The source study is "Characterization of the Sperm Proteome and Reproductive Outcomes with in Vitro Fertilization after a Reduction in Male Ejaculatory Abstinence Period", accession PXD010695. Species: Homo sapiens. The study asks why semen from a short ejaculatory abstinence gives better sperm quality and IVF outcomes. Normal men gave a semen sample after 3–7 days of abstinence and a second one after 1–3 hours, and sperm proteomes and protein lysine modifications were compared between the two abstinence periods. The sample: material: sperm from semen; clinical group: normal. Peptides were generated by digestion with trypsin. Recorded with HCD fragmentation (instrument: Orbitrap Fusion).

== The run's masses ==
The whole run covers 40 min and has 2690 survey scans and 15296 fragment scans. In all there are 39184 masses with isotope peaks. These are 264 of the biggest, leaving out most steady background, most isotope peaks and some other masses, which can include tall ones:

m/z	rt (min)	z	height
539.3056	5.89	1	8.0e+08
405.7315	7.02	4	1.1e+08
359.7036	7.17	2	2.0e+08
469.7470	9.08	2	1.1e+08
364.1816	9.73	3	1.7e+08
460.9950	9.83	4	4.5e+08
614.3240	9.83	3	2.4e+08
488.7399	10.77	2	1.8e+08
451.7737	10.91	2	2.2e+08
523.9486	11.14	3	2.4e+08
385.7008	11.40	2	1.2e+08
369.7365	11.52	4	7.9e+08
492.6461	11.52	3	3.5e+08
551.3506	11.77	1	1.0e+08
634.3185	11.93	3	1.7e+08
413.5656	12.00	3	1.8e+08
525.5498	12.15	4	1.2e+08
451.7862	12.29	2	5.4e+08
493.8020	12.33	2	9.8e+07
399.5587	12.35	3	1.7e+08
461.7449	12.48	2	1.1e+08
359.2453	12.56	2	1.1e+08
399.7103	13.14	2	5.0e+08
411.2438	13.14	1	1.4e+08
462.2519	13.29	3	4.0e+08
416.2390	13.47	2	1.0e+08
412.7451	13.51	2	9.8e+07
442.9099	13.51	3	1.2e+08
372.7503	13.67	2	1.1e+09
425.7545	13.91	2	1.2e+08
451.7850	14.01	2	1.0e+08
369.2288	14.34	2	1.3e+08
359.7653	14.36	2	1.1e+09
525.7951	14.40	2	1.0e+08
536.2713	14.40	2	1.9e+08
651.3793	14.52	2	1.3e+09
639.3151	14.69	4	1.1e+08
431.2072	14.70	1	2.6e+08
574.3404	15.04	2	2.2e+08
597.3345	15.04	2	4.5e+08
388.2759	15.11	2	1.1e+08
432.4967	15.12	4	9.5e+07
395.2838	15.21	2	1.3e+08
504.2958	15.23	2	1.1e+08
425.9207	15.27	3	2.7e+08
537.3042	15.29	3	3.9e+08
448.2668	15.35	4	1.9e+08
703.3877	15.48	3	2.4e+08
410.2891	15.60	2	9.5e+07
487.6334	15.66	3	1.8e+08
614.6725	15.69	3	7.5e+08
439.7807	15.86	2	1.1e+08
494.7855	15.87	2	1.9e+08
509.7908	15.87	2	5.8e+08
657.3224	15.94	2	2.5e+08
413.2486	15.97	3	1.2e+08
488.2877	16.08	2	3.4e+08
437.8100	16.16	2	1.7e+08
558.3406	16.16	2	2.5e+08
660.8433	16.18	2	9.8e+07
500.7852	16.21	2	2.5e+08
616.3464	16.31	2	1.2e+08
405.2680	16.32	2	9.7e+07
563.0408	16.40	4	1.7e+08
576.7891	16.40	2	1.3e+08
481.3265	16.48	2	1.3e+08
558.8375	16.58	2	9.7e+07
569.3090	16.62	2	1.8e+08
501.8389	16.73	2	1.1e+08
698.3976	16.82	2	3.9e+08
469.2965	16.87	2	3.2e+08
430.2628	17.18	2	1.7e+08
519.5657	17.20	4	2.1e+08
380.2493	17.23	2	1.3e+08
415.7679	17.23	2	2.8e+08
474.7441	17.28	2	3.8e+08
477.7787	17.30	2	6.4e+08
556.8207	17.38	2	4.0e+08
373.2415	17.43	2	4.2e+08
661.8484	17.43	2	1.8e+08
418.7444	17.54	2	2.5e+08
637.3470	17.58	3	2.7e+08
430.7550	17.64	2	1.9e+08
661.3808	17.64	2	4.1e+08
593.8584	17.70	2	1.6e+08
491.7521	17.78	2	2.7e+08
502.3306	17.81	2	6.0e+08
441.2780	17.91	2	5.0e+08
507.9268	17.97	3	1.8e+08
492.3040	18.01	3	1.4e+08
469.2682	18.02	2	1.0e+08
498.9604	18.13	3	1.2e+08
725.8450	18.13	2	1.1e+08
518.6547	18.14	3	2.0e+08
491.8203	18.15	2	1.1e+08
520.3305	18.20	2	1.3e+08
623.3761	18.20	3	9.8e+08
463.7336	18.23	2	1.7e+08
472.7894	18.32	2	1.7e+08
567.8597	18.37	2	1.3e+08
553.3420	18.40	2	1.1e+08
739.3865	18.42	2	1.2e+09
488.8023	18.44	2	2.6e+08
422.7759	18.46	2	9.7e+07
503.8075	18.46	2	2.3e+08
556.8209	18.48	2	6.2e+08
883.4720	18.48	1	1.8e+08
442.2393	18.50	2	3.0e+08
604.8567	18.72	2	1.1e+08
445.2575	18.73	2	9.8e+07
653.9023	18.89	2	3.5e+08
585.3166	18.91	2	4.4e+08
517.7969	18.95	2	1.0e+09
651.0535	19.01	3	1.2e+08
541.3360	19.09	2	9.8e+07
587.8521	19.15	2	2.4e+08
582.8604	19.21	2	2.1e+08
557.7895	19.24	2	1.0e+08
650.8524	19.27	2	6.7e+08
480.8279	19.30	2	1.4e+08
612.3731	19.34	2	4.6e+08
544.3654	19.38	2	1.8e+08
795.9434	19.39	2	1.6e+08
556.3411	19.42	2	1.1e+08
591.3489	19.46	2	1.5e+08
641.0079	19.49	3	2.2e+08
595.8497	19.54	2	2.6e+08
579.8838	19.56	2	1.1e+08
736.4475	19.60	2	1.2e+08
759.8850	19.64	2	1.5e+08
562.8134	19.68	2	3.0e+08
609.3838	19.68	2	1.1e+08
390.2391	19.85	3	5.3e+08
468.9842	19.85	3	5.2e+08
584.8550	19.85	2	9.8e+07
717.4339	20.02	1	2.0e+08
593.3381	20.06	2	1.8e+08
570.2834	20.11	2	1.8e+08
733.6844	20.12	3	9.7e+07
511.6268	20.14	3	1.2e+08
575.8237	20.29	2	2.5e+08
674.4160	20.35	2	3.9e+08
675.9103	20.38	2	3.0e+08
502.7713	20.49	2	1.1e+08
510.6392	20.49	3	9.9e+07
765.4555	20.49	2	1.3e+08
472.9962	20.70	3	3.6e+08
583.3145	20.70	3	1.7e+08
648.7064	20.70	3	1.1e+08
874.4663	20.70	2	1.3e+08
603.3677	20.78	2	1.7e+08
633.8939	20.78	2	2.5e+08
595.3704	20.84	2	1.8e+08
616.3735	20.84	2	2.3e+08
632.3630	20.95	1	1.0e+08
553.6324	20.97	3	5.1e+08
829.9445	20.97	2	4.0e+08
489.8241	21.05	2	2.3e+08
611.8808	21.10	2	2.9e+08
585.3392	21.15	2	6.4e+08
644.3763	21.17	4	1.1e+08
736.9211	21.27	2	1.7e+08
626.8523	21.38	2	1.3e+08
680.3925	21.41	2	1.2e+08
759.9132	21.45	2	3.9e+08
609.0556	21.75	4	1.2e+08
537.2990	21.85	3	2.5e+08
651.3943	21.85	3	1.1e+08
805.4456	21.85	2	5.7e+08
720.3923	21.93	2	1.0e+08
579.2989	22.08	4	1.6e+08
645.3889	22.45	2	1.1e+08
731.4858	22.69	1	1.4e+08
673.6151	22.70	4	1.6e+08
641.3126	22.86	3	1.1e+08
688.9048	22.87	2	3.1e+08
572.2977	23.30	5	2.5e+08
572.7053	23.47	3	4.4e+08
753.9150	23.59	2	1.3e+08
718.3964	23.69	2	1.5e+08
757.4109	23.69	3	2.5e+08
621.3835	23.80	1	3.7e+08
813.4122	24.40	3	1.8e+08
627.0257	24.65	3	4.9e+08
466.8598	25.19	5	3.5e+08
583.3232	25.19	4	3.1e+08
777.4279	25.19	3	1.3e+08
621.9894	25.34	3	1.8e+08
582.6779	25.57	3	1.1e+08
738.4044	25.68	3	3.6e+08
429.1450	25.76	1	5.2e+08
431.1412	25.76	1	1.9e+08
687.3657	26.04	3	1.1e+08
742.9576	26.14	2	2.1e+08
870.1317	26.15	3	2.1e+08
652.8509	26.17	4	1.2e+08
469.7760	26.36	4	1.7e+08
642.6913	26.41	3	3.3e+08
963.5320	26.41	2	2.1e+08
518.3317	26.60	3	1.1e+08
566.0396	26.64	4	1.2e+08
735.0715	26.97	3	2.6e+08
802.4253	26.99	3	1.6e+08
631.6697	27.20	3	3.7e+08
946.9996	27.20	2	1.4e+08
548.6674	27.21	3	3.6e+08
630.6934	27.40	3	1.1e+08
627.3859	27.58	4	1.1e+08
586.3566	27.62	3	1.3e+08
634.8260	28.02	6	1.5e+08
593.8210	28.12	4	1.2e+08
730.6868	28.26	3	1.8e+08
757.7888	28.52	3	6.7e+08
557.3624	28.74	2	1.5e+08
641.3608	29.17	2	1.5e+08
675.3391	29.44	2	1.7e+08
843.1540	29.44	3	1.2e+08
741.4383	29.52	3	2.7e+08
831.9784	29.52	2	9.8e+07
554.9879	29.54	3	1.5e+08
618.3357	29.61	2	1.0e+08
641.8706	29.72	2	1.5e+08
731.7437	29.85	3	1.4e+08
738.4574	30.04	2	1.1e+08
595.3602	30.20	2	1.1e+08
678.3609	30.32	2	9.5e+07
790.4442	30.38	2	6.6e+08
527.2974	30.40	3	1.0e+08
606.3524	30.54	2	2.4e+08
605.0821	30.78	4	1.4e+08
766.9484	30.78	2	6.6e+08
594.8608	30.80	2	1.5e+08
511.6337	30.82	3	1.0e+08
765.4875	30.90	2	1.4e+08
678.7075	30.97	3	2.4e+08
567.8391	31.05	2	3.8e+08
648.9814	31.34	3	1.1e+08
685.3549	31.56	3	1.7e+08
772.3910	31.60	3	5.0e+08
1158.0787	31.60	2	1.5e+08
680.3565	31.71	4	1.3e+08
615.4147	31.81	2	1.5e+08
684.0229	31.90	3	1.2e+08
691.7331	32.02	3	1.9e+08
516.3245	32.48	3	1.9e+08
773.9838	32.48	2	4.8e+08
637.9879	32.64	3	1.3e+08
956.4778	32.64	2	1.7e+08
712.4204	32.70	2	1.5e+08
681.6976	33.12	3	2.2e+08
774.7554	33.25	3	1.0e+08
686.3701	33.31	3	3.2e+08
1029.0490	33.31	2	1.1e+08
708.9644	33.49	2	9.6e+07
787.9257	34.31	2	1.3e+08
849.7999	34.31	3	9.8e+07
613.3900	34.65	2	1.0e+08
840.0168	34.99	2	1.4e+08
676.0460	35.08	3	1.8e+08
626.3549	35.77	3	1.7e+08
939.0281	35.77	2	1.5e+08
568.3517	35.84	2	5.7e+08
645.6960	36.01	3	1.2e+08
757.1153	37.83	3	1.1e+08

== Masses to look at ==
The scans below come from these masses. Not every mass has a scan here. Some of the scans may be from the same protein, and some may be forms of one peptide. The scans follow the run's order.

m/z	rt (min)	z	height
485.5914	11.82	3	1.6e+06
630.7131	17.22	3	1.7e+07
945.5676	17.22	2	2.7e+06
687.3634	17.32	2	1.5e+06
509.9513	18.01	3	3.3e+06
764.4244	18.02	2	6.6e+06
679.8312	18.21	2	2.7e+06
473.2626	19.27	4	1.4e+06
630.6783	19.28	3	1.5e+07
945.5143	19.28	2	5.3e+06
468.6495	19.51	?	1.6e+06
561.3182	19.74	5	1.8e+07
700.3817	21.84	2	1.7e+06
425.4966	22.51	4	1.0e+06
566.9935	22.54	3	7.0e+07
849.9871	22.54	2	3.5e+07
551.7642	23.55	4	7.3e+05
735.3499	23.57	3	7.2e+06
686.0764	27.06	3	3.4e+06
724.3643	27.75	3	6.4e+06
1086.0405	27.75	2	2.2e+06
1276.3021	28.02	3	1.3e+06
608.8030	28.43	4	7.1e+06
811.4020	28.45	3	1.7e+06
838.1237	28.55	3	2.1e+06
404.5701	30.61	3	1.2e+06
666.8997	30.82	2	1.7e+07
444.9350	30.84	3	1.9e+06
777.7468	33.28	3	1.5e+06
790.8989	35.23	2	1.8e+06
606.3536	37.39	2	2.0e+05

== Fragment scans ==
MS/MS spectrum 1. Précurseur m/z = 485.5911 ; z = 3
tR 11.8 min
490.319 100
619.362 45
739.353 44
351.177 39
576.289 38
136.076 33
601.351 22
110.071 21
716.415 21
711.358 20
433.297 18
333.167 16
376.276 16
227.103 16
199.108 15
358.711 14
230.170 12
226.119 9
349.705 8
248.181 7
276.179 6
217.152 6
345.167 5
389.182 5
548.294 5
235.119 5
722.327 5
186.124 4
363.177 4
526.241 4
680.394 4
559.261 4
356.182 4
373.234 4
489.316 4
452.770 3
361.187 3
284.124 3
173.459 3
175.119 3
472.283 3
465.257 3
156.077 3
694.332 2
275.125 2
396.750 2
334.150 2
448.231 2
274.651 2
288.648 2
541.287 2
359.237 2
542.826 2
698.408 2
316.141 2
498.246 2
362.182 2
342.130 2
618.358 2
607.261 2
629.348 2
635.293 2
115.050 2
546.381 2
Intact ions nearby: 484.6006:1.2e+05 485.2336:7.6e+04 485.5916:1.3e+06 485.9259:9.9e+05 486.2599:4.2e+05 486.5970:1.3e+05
Interpreted peaks: 110.071 = imm(H), 115.050 = int(GG), 136.076 = imm(Y), 186.124 = a2, 199.108 = int(PE-CO), 217.152 = y2++, 226.119 = int(PQ), 227.103 = int(PE), 230.170 = whole tag, 235.119 = int(HP), 284.124 = int(PEG), 288.648 = b5++, 333.167 = b3-H2O, 334.150 = b3-NH3, 349.705 = y5-H2O++, 351.177 = b3, 358.711 = y5++, 363.177 = int(HPQ), 376.276 = y1, 389.182 = int(PQY), 433.297 = y2, 448.231 = b4, 490.319 = y3, 526.241 = int(HPQY), 548.294 = a5, 559.261 = b5-NH3, 576.289 = b5, 601.351 = y4-H2O, 619.362 = y4, 698.408 = y5-H2O, 711.358 = a6, 716.415 = y5, 722.327 = b6-NH3, 739.353 = b6
Matches:
1. NVHPQYPEGGK(+229.16) | confident

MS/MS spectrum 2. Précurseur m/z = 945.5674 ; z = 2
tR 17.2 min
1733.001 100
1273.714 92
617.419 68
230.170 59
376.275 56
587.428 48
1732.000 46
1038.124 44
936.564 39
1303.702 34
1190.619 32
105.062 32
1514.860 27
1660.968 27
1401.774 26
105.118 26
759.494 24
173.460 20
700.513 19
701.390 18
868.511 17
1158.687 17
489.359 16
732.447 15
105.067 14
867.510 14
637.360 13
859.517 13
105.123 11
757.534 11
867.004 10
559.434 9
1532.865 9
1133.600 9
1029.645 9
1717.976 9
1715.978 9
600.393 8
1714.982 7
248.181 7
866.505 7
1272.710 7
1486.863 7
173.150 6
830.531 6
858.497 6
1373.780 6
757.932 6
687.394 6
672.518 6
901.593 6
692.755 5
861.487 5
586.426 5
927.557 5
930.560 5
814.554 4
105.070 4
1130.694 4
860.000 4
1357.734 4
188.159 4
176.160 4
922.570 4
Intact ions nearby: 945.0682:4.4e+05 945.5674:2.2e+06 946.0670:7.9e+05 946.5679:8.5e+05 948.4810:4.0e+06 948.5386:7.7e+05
Interpreted peaks: 230.170 = whole tag, 376.275 = y1, 489.359 = y2, 559.434 = a1, 587.428 = b1, 600.393 = y3-NH3, 617.419 = y3, 637.360 = b8++, 672.518 = a2, 700.513 = b2, 701.390 = b9++, 732.447 = y4, 757.534 = b3, 757.932 = b10++, 814.554 = b4, 861.487 = y5, 901.593 = b5, 936.564 = prec-H2O++, 1029.645 = b6, 1130.694 = a7, 1133.600 = y8, 1158.687 = b7, 1190.619 = y9, 1273.714 = b8, 1303.702 = y10, 1373.780 = a9, 1401.774 = b9, 1486.863 = a10, 1514.860 = b10
Matches:
1. (+229.16)-K(+229.16)LGGSQEDQIK(+229.16) | confident

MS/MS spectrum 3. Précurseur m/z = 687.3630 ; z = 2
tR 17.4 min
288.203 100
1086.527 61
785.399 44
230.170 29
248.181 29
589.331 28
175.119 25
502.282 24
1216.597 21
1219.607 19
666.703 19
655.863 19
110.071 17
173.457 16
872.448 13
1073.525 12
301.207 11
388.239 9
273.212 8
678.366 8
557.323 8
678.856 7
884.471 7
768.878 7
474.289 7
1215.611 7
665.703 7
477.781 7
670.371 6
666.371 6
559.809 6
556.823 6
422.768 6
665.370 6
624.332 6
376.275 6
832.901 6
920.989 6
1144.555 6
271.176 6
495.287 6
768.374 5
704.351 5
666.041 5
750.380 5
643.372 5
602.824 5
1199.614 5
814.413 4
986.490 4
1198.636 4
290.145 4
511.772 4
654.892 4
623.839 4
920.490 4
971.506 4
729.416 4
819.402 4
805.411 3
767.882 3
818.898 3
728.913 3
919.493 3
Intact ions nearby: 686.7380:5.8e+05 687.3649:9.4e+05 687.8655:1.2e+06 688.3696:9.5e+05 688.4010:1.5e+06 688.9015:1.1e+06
Interpreted peaks: 175.119 = y1, 230.170 = whole tag, 271.176 = y2-NH3, 273.212 = a1, 288.203 = y2, 301.207 = b1, 388.239 = b2, 474.289 = a3, 502.282 = b3, 589.331 = y5, 670.371 = b5, 678.366 = prec-H2O++, 678.856 = prec-NH3++, 704.351 = y6, 768.374 = b6-NH3, 785.399 = b6, 872.448 = y8, 884.471 = b7, 971.506 = b8, 986.490 = y9, 1073.525 = y10, 1086.527 = b9, 1199.614 = b10
Matches:
1. (+229.16)-ASNPADVSDLR | confident

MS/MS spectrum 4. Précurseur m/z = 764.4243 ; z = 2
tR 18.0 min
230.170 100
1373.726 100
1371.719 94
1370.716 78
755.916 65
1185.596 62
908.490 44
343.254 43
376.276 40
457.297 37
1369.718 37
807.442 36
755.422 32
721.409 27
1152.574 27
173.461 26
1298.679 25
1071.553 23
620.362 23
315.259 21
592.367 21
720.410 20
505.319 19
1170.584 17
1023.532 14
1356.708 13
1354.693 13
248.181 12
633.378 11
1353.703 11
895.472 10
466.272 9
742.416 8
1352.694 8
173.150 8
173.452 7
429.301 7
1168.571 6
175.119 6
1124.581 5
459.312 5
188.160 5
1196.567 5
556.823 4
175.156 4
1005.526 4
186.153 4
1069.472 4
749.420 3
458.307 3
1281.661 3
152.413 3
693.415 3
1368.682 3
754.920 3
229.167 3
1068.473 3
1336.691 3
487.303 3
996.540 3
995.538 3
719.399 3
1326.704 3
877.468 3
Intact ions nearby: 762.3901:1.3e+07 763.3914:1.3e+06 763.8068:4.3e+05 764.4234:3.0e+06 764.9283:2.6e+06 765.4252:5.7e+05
Interpreted peaks: 230.170 = whole tag, 315.259 = a1, 343.254 = b1, 376.276 = y1, 429.301 = a2, 457.297 = b2, 487.303 = y2-H2O, 505.319 = y2, 592.367 = a3, 620.362 = b3, 633.378 = y3, 693.415 = a4, 720.410 = y4, 721.409 = b4, 755.422 = prec-H2O++, 755.916 = prec-NH3++, 807.442 = y5, 877.468 = b6-H2O, 895.472 = b6, 908.490 = y6, 995.538 = a7, 996.540 = a7 isotope, 1005.526 = b7-H2O, 1023.532 = b7, 1071.553 = y7, 1124.581 = a8, 1152.574 = b8, 1168.571 = y8-NH3, 1185.596 = y8
Matches:
1. (+229.16)-LNYTSSQEK(+229.16) | confident

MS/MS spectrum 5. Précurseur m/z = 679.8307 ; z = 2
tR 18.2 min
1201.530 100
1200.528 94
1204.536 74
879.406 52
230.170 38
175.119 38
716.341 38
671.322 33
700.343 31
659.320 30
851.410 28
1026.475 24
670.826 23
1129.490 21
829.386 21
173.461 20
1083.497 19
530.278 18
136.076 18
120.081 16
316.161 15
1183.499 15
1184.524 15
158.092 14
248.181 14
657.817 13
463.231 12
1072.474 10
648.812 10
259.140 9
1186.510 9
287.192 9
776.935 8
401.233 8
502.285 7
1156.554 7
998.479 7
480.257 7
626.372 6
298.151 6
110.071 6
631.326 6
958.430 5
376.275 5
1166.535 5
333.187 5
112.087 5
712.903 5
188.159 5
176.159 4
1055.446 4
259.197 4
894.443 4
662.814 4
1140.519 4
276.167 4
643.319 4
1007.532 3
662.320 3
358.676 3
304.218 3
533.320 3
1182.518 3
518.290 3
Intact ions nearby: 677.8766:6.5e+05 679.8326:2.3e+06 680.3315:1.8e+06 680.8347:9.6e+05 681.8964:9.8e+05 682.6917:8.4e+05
Interpreted peaks: 112.087 = imm(R-NH3), 120.081 = imm(F), 136.076 = imm(Y), 158.092 = y1-NH3, 175.119 = y1, 230.170 = whole tag, 259.140 = y2-NH3, 259.197 = a1, 276.167 = y2, 287.192 = b1, 316.161 = y3-NH3, 333.187 = y3, 401.233 = b2, 463.231 = y4-NH3, 480.257 = y4, 502.285 = a3, 530.278 = b3, 631.326 = a4, 643.319 = y5, 659.320 = b4, 670.826 = prec-H2O++, 671.322 = prec-NH3++, 700.343 = y6, 716.341 = b5, 829.386 = y7, 851.410 = a6, 879.406 = b6, 958.430 = y8, 998.479 = a7, 1026.475 = b7, 1055.446 = y9-NH3, 1072.474 = y9, 1083.497 = b8, 1166.535 = b9-H2O
Matches:
1. (+229.16)-GNEEGYFGTR | confident

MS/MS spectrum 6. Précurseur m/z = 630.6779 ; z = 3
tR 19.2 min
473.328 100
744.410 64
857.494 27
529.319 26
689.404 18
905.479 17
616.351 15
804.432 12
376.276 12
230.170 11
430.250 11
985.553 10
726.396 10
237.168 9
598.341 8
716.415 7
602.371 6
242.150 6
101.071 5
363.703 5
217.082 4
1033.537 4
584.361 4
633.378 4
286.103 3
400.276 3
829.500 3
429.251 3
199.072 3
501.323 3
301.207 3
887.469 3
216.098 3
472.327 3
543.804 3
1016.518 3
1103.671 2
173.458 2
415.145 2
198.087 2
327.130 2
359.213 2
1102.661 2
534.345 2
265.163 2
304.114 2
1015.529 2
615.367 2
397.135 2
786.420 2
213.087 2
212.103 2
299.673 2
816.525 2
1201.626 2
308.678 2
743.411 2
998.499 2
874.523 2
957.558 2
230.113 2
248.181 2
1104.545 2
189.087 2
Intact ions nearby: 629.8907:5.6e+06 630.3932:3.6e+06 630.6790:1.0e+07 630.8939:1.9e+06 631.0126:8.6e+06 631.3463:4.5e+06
Interpreted peaks: 101.071 = imm(Q), 189.087 = int(TD-CO), 198.087 = int(SQ-H2O), 199.072 = int(TD-H2O), 212.103 = int(QT-H2O), 216.098 = int(SQ), 217.082 = int(TD), 230.113 = int(QT), 230.170 = whole tag, 237.168 = y2++, 242.150 = int(QL), 286.103 = int(TDS-H2O), 304.114 = int(TDS), 359.213 = b1, 376.276 = y1, 430.250 = b2, 473.328 = y2, 501.323 = a3, 529.319 = b3, 584.361 = y3-H2O, 598.341 = b4-H2O, 602.371 = y3, 616.351 = b4, 689.404 = y4, 716.415 = a5, 726.396 = b5-H2O, 744.410 = b5, 786.420 = y5-H2O, 804.432 = y5, 829.500 = a6, 857.494 = b6, 887.469 = y6-H2O, 905.479 = y6, 957.558 = a7, 985.553 = b7, 1015.529 = y7-H2O, 1016.518 = y7-NH3, 1033.537 = y7, 1201.626 = b9
Matches:
1. (+229.16)-EAVSQLQTDSEPK(+229.16) | confident

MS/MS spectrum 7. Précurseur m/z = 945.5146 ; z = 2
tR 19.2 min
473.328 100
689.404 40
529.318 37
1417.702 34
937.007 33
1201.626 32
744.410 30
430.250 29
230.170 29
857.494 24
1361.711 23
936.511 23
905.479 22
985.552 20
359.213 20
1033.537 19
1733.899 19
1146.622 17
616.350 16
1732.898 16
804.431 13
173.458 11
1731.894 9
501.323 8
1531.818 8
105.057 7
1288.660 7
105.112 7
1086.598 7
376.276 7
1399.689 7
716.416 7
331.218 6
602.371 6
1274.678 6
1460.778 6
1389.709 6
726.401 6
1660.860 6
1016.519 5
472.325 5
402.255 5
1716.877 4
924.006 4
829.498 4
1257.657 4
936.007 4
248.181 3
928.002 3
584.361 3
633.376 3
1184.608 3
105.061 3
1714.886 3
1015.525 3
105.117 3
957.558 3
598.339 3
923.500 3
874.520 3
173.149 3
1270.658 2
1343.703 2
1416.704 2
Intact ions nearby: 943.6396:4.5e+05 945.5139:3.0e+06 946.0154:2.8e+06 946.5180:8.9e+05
The same neutral mass as scan 6, at another charge and at about the same time. Shared peaks include scan 6's b9, y1, y2, y3, y4, y5, y6 and y7.
Interpreted peaks: 230.170 = whole tag, 331.218 = a1, 359.213 = b1, 376.276 = y1, 402.255 = a2, 430.250 = b2, 473.328 = y2, 501.323 = a3, 529.318 = b3, 584.361 = y3-H2O, 598.339 = b4-H2O, 602.371 = y3, 616.350 = b4, 689.404 = y4, 716.416 = a5, 726.401 = b5-H2O, 744.410 = b5, 804.431 = y5, 829.498 = a6, 857.494 = b6, 905.479 = y6, 936.511 = prec-H2O++, 937.007 = prec-NH3++, 957.558 = a7, 985.552 = b7, 1015.525 = y7-H2O, 1016.519 = y7-NH3, 1033.537 = y7, 1086.598 = b8, 1146.622 = y8, 1184.608 = b9-NH3, 1201.626 = b9, 1257.657 = y9-NH3, 1270.658 = b10-H2O, 1274.678 = y9, 1288.660 = b10, 1343.703 = y10-H2O, 1361.711 = y10, 1389.709 = a11, 1399.689 = b11-H2O, 1417.702 = b11, 1460.778 = y11, 1531.818 = y12
Matches:
1. (+229.16)-EAVSQLQTDSEPK(+229.16) | confident

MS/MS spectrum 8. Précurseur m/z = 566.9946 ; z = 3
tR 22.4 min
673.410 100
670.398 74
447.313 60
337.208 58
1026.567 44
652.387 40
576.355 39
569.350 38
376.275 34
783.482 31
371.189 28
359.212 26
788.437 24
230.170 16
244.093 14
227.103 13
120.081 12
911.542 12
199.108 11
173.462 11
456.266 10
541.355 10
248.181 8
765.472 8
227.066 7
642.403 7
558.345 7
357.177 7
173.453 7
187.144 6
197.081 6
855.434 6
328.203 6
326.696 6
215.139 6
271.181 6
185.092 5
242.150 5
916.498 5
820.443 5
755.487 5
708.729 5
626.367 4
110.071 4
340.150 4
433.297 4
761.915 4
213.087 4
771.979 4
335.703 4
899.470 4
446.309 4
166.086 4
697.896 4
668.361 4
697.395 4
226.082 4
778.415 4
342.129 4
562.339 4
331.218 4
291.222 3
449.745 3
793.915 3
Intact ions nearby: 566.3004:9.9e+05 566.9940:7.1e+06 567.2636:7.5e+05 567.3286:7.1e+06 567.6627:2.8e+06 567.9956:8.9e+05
Interpreted peaks: 185.092 = int(DP-CO), 187.144 = int(IT-CO), 199.108 = int(PE-CO), 213.087 = int(DP), 215.139 = int(IT), 227.103 = int(PE), 230.170 = whole tag, 242.150 = int(LQ), 244.093 = int(QD), 328.203 = y4-H2O++, 331.218 = a1, 337.208 = y4++, 342.129 = int(DPE), 357.177 = int(LQD), 359.212 = b1, 376.275 = y1, 447.313 = y2, 449.745 = y6-H2O++, 456.266 = b2, 541.355 = a3, 558.345 = y3-H2O, 569.350 = b3, 576.355 = y3, 642.403 = a4, 652.387 = b4-H2O, 668.361 = int(PITLQD), 670.398 = b4, 673.410 = y4, 755.487 = a5, 765.472 = b5-H2O, 783.482 = b5, 788.437 = y5, 899.470 = y6-NH3, 911.542 = b6, 916.498 = y6, 1026.567 = b7
Matches:
1. (+229.16)-EPITLQDPEAK(+229.16) | confident

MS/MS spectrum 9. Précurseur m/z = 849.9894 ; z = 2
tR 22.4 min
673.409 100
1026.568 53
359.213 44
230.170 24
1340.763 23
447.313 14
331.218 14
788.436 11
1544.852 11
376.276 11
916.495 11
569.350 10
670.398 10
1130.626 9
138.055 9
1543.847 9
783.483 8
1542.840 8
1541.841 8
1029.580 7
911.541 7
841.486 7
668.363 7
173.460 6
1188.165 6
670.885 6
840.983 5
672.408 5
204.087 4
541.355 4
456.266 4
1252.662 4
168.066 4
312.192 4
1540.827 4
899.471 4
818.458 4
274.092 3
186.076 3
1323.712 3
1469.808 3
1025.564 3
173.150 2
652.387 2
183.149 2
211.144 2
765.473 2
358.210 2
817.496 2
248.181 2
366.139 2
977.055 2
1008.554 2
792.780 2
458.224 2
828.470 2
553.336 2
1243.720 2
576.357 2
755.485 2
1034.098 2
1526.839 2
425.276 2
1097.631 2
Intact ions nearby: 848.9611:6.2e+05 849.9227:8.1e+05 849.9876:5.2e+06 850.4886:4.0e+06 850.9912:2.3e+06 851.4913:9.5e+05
Same neutral mass as scan 8, at another charge and at about the same time. Shared peaks include scan 8's b6, b7, y1, y2, y3, y4, y5 and y6.
Interpreted peaks: 183.149 = int(PI-CO), 211.144 = int(PI), 230.170 = whole tag, 312.192 = int(PIT), 331.218 = a1, 359.213 = b1, 376.276 = y1, 425.276 = int(PITL), 447.313 = y2, 456.266 = b2, 458.224 = int(TLQD), 541.355 = a3, 553.336 = int(PITLQ), 569.350 = b3, 576.357 = y3, 652.387 = b4-H2O, 668.363 = int(PITLQD), 670.398 = b4, 670.885 = y10++, 673.409 = y4, 755.485 = a5, 765.473 = b5-H2O, 783.483 = b5, 788.436 = y5, 840.983 = prec-H2O++, 841.486 = prec-H2O++ isotope, 899.471 = y6-NH3, 911.541 = b6, 916.495 = y6, 1008.554 = b7-H2O, 1026.568 = b7, 1029.580 = y7, 1130.626 = y8, 1243.720 = y9, 1252.662 = b9, 1323.712 = b10, 1340.763 = y10
Matches:
1. (+229.16)-EPITLQDPEAK(+229.16) | confident

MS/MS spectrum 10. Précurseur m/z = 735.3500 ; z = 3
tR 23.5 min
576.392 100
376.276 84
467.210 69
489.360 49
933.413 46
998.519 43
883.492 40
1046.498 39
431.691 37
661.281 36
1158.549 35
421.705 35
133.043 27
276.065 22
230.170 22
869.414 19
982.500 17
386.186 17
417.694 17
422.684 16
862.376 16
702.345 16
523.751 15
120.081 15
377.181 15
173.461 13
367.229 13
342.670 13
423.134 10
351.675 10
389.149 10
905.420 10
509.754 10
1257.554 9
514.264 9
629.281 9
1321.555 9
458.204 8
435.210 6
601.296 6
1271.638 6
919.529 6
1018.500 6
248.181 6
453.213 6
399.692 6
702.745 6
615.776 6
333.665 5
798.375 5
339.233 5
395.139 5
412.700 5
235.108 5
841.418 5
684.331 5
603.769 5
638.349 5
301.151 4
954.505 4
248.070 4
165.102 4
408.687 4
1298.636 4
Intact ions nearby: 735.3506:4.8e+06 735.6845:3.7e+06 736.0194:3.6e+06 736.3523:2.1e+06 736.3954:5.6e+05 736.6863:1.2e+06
Interpreted peaks: 120.081 = imm(F), 133.043 = imm(C(cam)), 230.170 = whole tag, 248.070 = int(C(+57.02)S), 276.065 = int(C(+57.02)D), 301.151 = b3++, 339.233 = a1, 342.670 = b4-H2O++, 351.675 = b4++, 367.229 = b1, 376.276 = y1, 389.149 = int(LC(+57.02)D), 395.139 = int(FC(+57.02)S), 422.684 = b5-H2O++, 423.134 = int(C(+57.02)DF), 431.691 = b5++, 458.204 = b6-H2O++, 467.210 = b6++, 489.360 = y2, 514.264 = b2, 523.751 = b7++, 576.392 = y3, 601.296 = b3, 603.769 = b8++, 638.349 = b4-CH4SO, 661.281 = b9++, 684.331 = b4-H2O, 702.345 = b4, 798.375 = b5-CH4SO, 862.376 = b5, 869.414 = b6-CH4SO, 883.492 = y5, 905.420 = a6, 933.413 = b6, 982.500 = b7-CH4SO, 998.519 = y6, 1018.500 = a7, 1046.498 = b7, 1158.549 = y7, 1257.554 = b9-CH4SO, 1271.638 = y8, 1321.555 = b9
Matches:
1. (+229.16)-HM(+15.99)STC(+57.02)ALC(+57.02)DFC(+57.02)SLK(+229.16) | confident

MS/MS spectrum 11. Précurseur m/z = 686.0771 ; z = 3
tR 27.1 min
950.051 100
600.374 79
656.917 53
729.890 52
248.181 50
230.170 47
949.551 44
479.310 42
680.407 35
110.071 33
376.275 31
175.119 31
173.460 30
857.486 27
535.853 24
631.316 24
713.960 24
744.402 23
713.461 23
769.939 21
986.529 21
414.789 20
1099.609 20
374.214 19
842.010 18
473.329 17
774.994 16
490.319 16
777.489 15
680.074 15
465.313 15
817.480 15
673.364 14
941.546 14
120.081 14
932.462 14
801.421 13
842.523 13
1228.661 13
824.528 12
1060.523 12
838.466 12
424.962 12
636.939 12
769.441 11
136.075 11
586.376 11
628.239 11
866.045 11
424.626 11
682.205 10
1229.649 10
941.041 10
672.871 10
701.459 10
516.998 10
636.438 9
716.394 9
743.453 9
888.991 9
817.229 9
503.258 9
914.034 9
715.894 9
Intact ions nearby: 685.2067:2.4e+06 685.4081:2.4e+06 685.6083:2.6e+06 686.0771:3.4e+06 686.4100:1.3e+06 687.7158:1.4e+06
Interpreted peaks: 175.119 = y1, 230.170 = whole tag, 374.214 = y3, 414.789 = b3++, 479.310 = b4++, 503.258 = y4, 535.853 = b5++, 600.374 = b6++, 631.316 = y5, 656.917 = b7++, 680.074 = prec-H2O+++, 680.407 = prec-NH3+++, 713.461 = b8++, 713.960 = b8++ isotope, 744.402 = y6, 777.489 = b9++, 842.010 = b10++, 857.486 = y7, 986.529 = y8, 1099.609 = y9, 1228.661 = y10
Matches:
1. (+229.16)-K(+229.16)LQELELLQEAQR | confident

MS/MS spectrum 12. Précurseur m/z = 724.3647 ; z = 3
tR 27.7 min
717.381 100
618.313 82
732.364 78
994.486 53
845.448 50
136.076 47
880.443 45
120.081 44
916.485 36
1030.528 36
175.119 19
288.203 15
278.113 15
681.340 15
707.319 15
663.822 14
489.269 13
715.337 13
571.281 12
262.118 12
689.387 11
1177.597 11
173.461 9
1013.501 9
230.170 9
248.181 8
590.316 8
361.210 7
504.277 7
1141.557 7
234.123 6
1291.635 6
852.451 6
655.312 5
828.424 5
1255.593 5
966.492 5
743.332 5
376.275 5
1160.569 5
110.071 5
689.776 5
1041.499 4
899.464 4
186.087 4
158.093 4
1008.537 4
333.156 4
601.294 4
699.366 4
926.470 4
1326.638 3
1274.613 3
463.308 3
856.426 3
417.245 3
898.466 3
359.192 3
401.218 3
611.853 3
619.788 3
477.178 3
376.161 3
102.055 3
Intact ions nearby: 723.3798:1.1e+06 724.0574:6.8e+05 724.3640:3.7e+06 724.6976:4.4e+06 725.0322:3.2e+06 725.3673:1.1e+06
Interpreted peaks: 102.055 = imm(E), 120.081 = imm(F), 136.076 = imm(Y), 158.093 = y1-NH3, 175.119 = y1, 186.087 = int(NA), 230.170 = whole tag, 234.123 = int(NF-CO), 262.118 = int(NF), 278.113 = int(YN), 288.203 = y2, 333.156 = int(FNA), 361.210 = b1, 376.161 = int(NFN), 417.245 = y3, 489.269 = b2, 504.277 = y4, 590.316 = a3, 618.313 = b3, 689.387 = a4, 699.366 = b4-H2O, 715.337 = y6-NH3, 717.381 = b4, 732.364 = y6, 828.424 = y7-NH3, 845.448 = y7, 852.451 = a5, 880.443 = b5, 898.466 = y8-H2O, 899.464 = y8-NH3, 916.485 = y8, 966.492 = a6, 994.486 = b6, 1013.501 = y9-NH3, 1030.528 = y9, 1141.557 = b7, 1160.569 = y10-NH3, 1177.597 = y10, 1255.593 = b8, 1274.613 = y11-NH3, 1291.635 = y11, 1326.638 = b9
Matches:
1. (+229.16)-MQEVYNFNAINNSEIR | confident

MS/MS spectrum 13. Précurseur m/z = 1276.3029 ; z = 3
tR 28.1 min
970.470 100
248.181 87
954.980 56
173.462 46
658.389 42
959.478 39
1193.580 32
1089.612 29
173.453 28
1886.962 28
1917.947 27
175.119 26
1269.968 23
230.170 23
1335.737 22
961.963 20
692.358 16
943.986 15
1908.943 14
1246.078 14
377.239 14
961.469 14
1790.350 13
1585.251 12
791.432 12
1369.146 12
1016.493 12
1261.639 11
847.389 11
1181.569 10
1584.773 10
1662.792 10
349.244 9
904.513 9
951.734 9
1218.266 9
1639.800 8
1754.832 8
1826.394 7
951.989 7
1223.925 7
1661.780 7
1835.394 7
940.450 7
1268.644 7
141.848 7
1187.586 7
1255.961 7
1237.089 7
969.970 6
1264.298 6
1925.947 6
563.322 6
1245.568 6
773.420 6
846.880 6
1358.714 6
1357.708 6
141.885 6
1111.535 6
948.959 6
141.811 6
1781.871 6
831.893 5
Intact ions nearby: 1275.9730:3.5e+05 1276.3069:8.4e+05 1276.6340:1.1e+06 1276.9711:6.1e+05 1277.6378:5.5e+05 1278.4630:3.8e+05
Interpreted peaks: none made
Matches: no confident match

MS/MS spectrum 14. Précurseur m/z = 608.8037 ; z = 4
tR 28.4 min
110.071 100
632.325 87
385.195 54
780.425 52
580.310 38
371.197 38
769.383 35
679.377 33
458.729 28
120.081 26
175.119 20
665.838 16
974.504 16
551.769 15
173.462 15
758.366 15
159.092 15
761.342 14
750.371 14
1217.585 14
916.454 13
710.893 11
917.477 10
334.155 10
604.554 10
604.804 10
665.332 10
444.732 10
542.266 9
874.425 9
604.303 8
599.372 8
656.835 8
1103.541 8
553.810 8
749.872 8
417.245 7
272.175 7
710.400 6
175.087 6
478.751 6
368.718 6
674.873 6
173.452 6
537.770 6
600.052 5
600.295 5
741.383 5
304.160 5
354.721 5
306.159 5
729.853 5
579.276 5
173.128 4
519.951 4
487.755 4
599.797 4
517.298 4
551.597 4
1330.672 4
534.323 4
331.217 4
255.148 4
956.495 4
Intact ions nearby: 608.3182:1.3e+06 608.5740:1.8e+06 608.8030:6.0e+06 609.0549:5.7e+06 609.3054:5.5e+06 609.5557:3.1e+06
Interpreted peaks: 110.071 = imm(H), 120.081 = imm(F), 159.092 = imm(W), 175.119 = y1, 304.160 = y2, 306.159 = int(FW-CO), 331.217 = b1, 334.155 = int(FW), 385.195 = b4++, 417.245 = y3, 458.729 = b5++, 478.751 = y8-H2O++, 487.755 = y8++, 517.298 = b2, 551.597 = b11+++, 551.769 = b6++, 580.310 = y4, 600.295 = y10-H2O++, 604.303 = prec-H2O++++, 604.554 = prec-NH3++++, 604.804 = prec-NH3++++ isotope, 632.325 = b3, 656.835 = y11-H2O++, 665.332 = b8++, 665.838 = y11++, 679.377 = y5, 729.853 = b9++, 741.383 = a4, 749.872 = y12-H2O++, 750.371 = y12-NH3++, 758.366 = b10++, 769.383 = b4, 780.425 = y6, 916.454 = b5, 917.477 = y7, 956.495 = y8-H2O, 974.504 = y8, 1103.541 = y9, 1217.585 = y10, 1330.672 = y11
Matches:
1. (+229.16)-TWDHFWLNEGHTVYLER | confident

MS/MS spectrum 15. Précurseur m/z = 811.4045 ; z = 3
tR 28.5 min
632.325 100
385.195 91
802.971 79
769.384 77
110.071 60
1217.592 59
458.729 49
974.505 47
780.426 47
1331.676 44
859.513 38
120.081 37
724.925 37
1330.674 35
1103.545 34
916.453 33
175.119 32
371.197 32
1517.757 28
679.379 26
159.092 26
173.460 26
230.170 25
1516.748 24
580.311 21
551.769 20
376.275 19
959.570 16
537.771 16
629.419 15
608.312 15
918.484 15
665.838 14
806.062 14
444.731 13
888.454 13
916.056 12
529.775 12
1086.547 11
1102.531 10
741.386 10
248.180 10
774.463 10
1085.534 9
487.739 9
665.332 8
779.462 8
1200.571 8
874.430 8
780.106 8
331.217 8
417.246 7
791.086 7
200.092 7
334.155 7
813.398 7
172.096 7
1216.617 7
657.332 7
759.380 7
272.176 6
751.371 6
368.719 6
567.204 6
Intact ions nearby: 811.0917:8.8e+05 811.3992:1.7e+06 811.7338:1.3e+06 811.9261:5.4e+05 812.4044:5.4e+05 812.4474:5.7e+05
Same neutral mass as scan 14, in a different charge state and at about the same time. Recurring here: that scan's y4, y5, y6, y8, y9, y10, y11 and y11++.
Interpreted peaks: 110.071 = imm(H), 120.081 = imm(F), 159.092 = imm(W), 175.119 = y1, 230.170 = whole tag, 331.217 = b1, 334.155 = int(FW), 385.195 = b4++, 417.246 = y3, 458.729 = b5++, 551.769 = b6++, 580.311 = y4, 608.312 = b7++, 632.325 = b3, 657.332 = y11-NH3++, 665.332 = b8++, 665.838 = y11++, 679.379 = y5, 741.386 = a4, 751.371 = b4-H2O, 769.384 = b4, 780.426 = y6, 888.454 = a5, 916.453 = b5, 974.505 = y8, 1085.534 = y9-H2O, 1102.531 = b6, 1103.545 = y9, 1200.571 = y10-NH3, 1217.592 = y10, 1330.674 = y11, 1331.676 = y11 isotope, 1516.748 = y12, 1517.757 = y12 isotope
Matches:
1. (+229.16)-TWDHFWLNEGHTVYLER | confident

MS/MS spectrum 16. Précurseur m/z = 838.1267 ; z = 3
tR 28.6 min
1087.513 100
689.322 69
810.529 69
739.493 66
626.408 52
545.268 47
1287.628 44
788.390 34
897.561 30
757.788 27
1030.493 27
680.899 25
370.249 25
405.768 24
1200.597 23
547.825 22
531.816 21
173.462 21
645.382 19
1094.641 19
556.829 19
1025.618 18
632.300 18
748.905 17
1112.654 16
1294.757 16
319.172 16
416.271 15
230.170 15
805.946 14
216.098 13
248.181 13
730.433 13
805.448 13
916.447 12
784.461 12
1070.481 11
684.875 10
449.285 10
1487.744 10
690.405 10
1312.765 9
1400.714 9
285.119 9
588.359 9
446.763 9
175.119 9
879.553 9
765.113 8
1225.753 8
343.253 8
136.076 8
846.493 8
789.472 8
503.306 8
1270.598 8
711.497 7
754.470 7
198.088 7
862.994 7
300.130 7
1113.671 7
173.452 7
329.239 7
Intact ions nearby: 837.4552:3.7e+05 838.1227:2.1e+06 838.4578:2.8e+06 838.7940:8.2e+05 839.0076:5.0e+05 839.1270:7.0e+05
Interpreted peaks: 175.119 = y1, 216.098 = y4-NH3++, 230.170 = whole tag, 300.130 = int(GNQ), 319.172 = y3, 329.239 = b1, 416.271 = b2, 545.268 = y5, 626.408 = b4, 632.300 = y6, 689.322 = y7, 711.497 = a5, 739.493 = b5, 788.390 = y8, 810.529 = b6, 879.553 = b7-H2O, 897.561 = b7, 916.447 = y9, 1025.618 = b8, 1030.493 = y10, 1070.481 = y11-NH3, 1087.513 = y11, 1094.641 = b9-H2O, 1112.654 = b9, 1200.597 = y12, 1270.598 = y13-NH3, 1287.628 = y13, 1294.757 = b11-H2O, 1312.765 = b11, 1400.714 = y14, 1487.744 = y15
Matches:
1. (+229.16)-VSPLLASQSLSIGNQVGSPESGR | confident

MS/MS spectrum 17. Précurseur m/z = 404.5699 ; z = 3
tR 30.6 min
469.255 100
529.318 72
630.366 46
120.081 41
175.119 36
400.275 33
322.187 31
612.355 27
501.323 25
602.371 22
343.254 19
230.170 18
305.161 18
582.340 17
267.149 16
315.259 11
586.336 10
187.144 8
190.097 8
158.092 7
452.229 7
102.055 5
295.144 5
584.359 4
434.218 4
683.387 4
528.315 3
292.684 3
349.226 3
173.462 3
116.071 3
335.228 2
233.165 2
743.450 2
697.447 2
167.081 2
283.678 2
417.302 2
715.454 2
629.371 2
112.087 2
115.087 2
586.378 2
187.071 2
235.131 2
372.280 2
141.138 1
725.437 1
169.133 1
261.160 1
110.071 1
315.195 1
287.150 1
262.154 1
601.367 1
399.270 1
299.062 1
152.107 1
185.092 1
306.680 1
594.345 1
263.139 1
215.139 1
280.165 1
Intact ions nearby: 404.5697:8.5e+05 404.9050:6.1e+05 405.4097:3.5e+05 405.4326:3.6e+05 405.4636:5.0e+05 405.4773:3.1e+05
Interpreted peaks: 102.055 = imm(E), 112.087 = imm(R-NH3), 120.081 = imm(F), 158.092 = y1-NH3, 175.119 = y1, 187.071 = int(GE), 187.144 = int(TI-CO), 215.139 = int(TI), 230.170 = whole tag, 233.165 = int(IF-CO), 235.131 = y3++, 261.160 = int(IF), 267.149 = int(FF-CO), 295.144 = int(FF), 305.161 = y2-NH3, 315.259 = a1, 322.187 = y2, 343.254 = b1, 372.280 = a2, 400.275 = b2, 452.229 = y3-NH3, 469.255 = y3, 501.323 = a3, 529.318 = b3, 582.340 = y4, 602.371 = a4, 612.355 = b4-H2O, 630.366 = b4, 683.387 = y5, 715.454 = a5, 725.437 = b5-H2O, 743.450 = b5
Matches:
1. (+229.16)-IGETIFFR | confident

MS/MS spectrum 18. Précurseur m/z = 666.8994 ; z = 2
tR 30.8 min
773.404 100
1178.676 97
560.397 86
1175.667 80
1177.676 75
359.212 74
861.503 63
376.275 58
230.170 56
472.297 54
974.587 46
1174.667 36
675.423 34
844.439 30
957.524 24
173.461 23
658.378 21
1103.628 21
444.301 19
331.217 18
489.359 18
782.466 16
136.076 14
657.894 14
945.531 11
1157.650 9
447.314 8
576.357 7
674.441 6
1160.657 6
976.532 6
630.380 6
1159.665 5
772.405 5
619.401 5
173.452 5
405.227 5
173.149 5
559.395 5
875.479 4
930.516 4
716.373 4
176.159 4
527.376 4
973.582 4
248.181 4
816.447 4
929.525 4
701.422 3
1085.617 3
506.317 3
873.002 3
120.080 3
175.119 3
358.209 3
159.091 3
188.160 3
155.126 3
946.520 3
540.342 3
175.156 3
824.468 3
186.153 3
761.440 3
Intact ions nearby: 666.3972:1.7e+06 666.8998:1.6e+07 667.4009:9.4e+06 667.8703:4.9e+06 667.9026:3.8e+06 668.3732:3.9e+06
Interpreted peaks: 159.091 = imm(W), 230.170 = whole tag, 331.217 = a1, 359.212 = b1, 376.275 = y1, 444.301 = a2, 472.297 = b2, 489.359 = y2, 560.397 = y3, 630.380 = a3, 657.894 = prec-H2O++, 658.378 = b3, 675.423 = y4, 773.404 = b4, 816.447 = a5, 844.439 = b5, 861.503 = y5, 929.525 = a6, 957.524 = b6, 974.587 = y6
Matches:
1. (+229.16)-EIWDALK(+229.16) | confident

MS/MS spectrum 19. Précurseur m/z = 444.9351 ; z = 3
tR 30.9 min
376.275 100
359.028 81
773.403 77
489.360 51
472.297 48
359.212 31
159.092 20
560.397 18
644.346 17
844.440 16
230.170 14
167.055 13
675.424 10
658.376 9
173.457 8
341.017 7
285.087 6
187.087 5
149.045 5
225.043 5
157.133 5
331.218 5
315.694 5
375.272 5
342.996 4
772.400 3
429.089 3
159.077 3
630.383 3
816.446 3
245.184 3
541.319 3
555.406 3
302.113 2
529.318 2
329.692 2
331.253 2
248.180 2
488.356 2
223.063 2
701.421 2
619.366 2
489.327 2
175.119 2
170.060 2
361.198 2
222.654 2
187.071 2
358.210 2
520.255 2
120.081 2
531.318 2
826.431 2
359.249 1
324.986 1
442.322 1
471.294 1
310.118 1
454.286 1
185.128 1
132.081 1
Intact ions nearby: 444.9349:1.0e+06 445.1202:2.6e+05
The same neutral mass as scan 18, at another charge and at about the same time. The peaks in common include that scan's b2, b3, b4, b5, y1, y2, y3 and y4.
Interpreted peaks: 157.133 = int(AL-CO), 159.077 = int(DA-CO), 159.092 = imm(W), 185.128 = int(AL), 187.071 = int(DA), 230.170 = whole tag, 245.184 = y2++, 302.113 = int(WD), 331.218 = a1, 359.212 = b1, 359.249 = y1-NH3, 376.275 = y1, 454.286 = b2-H2O, 472.297 = b2, 489.360 = y2, 560.397 = y3, 630.383 = a3, 658.376 = b3, 675.424 = y4, 773.403 = b4, 816.446 = a5, 826.431 = b5-H2O, 844.440 = b5
Matches:
1. (+229.16)-EIWDALK(+229.16) | confident

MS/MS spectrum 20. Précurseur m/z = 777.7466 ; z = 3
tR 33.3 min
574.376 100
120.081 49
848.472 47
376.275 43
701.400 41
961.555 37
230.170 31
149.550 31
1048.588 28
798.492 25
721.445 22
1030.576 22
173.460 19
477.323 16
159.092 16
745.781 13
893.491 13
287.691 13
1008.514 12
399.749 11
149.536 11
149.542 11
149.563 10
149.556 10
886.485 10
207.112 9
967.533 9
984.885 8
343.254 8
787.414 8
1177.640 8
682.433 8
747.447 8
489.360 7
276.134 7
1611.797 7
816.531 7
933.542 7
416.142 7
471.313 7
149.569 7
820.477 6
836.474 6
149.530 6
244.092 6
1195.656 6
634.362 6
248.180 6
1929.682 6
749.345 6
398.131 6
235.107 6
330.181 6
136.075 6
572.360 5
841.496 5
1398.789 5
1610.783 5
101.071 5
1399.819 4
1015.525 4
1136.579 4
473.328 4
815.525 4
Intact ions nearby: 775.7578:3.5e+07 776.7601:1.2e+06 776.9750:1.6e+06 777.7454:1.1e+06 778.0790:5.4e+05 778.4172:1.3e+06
Interpreted peaks: 101.071 = imm(Q), 120.081 = imm(F), 207.112 = int(SF-CO), 230.170 = whole tag, 235.107 = int(SF), 244.092 = int(QD), 276.134 = int(FQ), 287.691 = y3++, 343.254 = b1, 376.275 = y1, 416.142 = int(QDGD), 471.313 = b2, 477.323 = y2, 572.360 = b3, 574.376 = y3, 701.400 = b4, 721.445 = y4, 820.477 = a5, 836.474 = y5, 848.472 = b5, 893.491 = y6, 961.555 = b6, 1008.514 = y7, 1030.576 = b7-H2O, 1048.588 = b7, 1136.579 = y8, 1177.640 = b8-H2O, 1195.656 = b8, 1610.783 = b12, 1611.797 = b12 isotope
Matches:
1. (+229.16)-LQTEFLSFQDGDFPTK(+229.16) | confident

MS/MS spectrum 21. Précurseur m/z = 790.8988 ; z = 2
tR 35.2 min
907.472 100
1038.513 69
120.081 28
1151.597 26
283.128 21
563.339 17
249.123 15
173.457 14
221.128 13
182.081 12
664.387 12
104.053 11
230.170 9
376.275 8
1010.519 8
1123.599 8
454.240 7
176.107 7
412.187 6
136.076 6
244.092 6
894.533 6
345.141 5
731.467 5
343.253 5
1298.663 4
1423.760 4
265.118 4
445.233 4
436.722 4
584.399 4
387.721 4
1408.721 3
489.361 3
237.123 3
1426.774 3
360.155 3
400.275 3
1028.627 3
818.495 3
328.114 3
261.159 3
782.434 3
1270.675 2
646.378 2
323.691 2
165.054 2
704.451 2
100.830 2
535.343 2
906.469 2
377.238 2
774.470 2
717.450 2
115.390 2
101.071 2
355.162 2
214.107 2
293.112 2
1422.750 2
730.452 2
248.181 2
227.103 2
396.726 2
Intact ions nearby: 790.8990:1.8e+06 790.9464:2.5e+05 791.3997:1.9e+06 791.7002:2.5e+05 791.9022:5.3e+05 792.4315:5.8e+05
Interpreted peaks: 101.071 = imm(Q), 104.053 = imm(M), 120.081 = imm(F), 136.076 = imm(Y), 182.081 = y1, 221.128 = int(FT-CO), 230.170 = whole tag, 244.092 = int(QD), 249.123 = int(FT), 261.159 = int(IF), 265.118 = y2-H2O, 283.128 = y2, 343.253 = b1, 345.141 = int(TQD), 400.275 = b2, 412.187 = y3-H2O, 535.343 = a3, 563.339 = b3, 646.378 = b4-H2O, 664.387 = b4, 907.472 = b6, 1010.519 = a7, 1038.513 = b7, 1123.599 = a8, 1151.597 = b8, 1270.675 = a9, 1298.663 = b9
Matches:
1. (+229.16)-LGYTQDMIFTY | confident

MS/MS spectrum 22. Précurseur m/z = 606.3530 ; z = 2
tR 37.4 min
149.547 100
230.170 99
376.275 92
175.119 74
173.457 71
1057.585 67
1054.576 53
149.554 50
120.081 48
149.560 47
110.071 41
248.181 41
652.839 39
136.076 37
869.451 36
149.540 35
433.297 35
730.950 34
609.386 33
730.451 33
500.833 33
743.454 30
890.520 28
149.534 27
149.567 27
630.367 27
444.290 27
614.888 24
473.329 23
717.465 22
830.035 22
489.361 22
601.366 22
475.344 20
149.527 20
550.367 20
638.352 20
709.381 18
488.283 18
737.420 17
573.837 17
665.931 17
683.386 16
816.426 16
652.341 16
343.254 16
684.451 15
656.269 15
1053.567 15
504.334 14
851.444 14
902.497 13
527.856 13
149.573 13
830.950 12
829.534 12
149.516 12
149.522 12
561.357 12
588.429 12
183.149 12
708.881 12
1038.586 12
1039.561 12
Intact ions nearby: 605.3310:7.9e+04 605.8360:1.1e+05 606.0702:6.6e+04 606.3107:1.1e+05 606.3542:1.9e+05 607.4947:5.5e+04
The same neutral mass as scan 17, at another charge, but 7 min later. Recurring here: that scan's b1, b4, b5, y1 and y5.
Interpreted peaks: 120.081 = imm(F), 175.119 = y1, 230.170 = whole tag, 343.254 = b1, 630.367 = b4, 683.386 = y5, 743.454 = b5, 851.444 = y7-H2O, 869.451 = y7, 890.520 = b6
Matches:
1. (+229.16)-IGETIFFR | confident

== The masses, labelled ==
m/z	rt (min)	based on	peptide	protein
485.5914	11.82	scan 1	NVHPQYPEGGK(+229.16)	CYB5R2
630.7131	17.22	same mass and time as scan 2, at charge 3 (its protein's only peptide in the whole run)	(+229.16)-K(+229.16)LGGSQEDQIK(+229.16)	TALDO1 (rests on one peptide)
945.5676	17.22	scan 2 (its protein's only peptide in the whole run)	(+229.16)-K(+229.16)LGGSQEDQIK(+229.16)	TALDO1 (rests on one peptide)
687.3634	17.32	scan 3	(+229.16)-ASNPADVSDLR	TEX55
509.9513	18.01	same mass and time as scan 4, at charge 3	(+229.16)-LNYTSSQEK(+229.16)	TEX55
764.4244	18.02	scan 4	(+229.16)-LNYTSSQEK(+229.16)	TEX55
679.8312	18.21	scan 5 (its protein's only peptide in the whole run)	(+229.16)-GNEEGYFGTR	FBLN2 (rests on one peptide)
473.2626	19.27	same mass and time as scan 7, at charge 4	(+229.16)-EAVSQLQTDSEPK(+229.16)	ACRBP
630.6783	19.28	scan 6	(+229.16)-EAVSQLQTDSEPK(+229.16)	ACRBP
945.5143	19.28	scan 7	(+229.16)-EAVSQLQTDSEPK(+229.16)	ACRBP
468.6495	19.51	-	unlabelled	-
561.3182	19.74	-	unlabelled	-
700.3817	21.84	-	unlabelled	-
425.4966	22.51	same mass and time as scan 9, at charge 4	(+229.16)-EPITLQDPEAK(+229.16)	CYB5R2
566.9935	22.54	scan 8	(+229.16)-EPITLQDPEAK(+229.16)	CYB5R2
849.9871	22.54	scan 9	(+229.16)-EPITLQDPEAK(+229.16)	CYB5R2
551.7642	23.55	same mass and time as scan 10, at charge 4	(+229.16)-HM(+15.99)STC(+57.02)ALC(+57.02)DFC(+57.02)SLK(+229.16)	ACRBP
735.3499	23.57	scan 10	(+229.16)-HM(+15.99)STC(+57.02)ALC(+57.02)DFC(+57.02)SLK(+229.16)	ACRBP
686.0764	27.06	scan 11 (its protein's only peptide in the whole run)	(+229.16)-K(+229.16)LQELELLQEAQR	DEF6 (rests on one peptide)
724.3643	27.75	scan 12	(+229.16)-MQEVYNFNAINNSEIR	LTA4H
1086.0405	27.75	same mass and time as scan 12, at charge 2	(+229.16)-MQEVYNFNAINNSEIR	LTA4H
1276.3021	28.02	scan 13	unlabelled	-
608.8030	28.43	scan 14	(+229.16)-TWDHFWLNEGHTVYLER	LTA4H
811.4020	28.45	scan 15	(+229.16)-TWDHFWLNEGHTVYLER	LTA4H
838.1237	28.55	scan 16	(+229.16)-VSPLLASQSLSIGNQVGSPESGR	ACRBP
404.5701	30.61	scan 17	(+229.16)-IGETIFFR	CYB5R2
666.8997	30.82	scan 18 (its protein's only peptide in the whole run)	(+229.16)-EIWDALK(+229.16)	UBTD1 (or a close relative) (rests on one peptide)
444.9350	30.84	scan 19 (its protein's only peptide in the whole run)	(+229.16)-EIWDALK(+229.16)	UBTD1 (or a close relative) (rests on one peptide)
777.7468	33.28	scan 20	(+229.16)-LQTEFLSFQDGDFPTK(+229.16)	ACRBP
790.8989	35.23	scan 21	(+229.16)-LGYTQDMIFTY	CYB5R2
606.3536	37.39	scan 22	(+229.16)-IGETIFFR	CYB5R2

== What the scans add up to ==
- Scans 1, 8, 9, 17, 21 and 22: 4 peptides of NADH-cytochrome b5 reductase 2 (CYB5R2, Q6BCY4). These scans cover residues 7-17, 91-101, 111-118 and 266-276 of its 276 residues.
- Scans 3 and 4: 2 peptides of Testis-specific expressed protein 55 (TEX55, Q96M34). These scans cover residues 91-101 and 450-458 of its 536 residues.
- Scans 6, 7, 10, 16 and 20: 4 peptides of Acrosin-binding protein (ACRBP, Q8NEB7). These scans cover residues 243-255, 368-381, 405-427 and 460-475 of its 543 residues.
- Scans 12, 14 and 15: 2 peptides of Leukotriene A-4 hydrolase (LTA4H, P09960). These scans cover residues 311-327 and 521-536 of its 611 residues.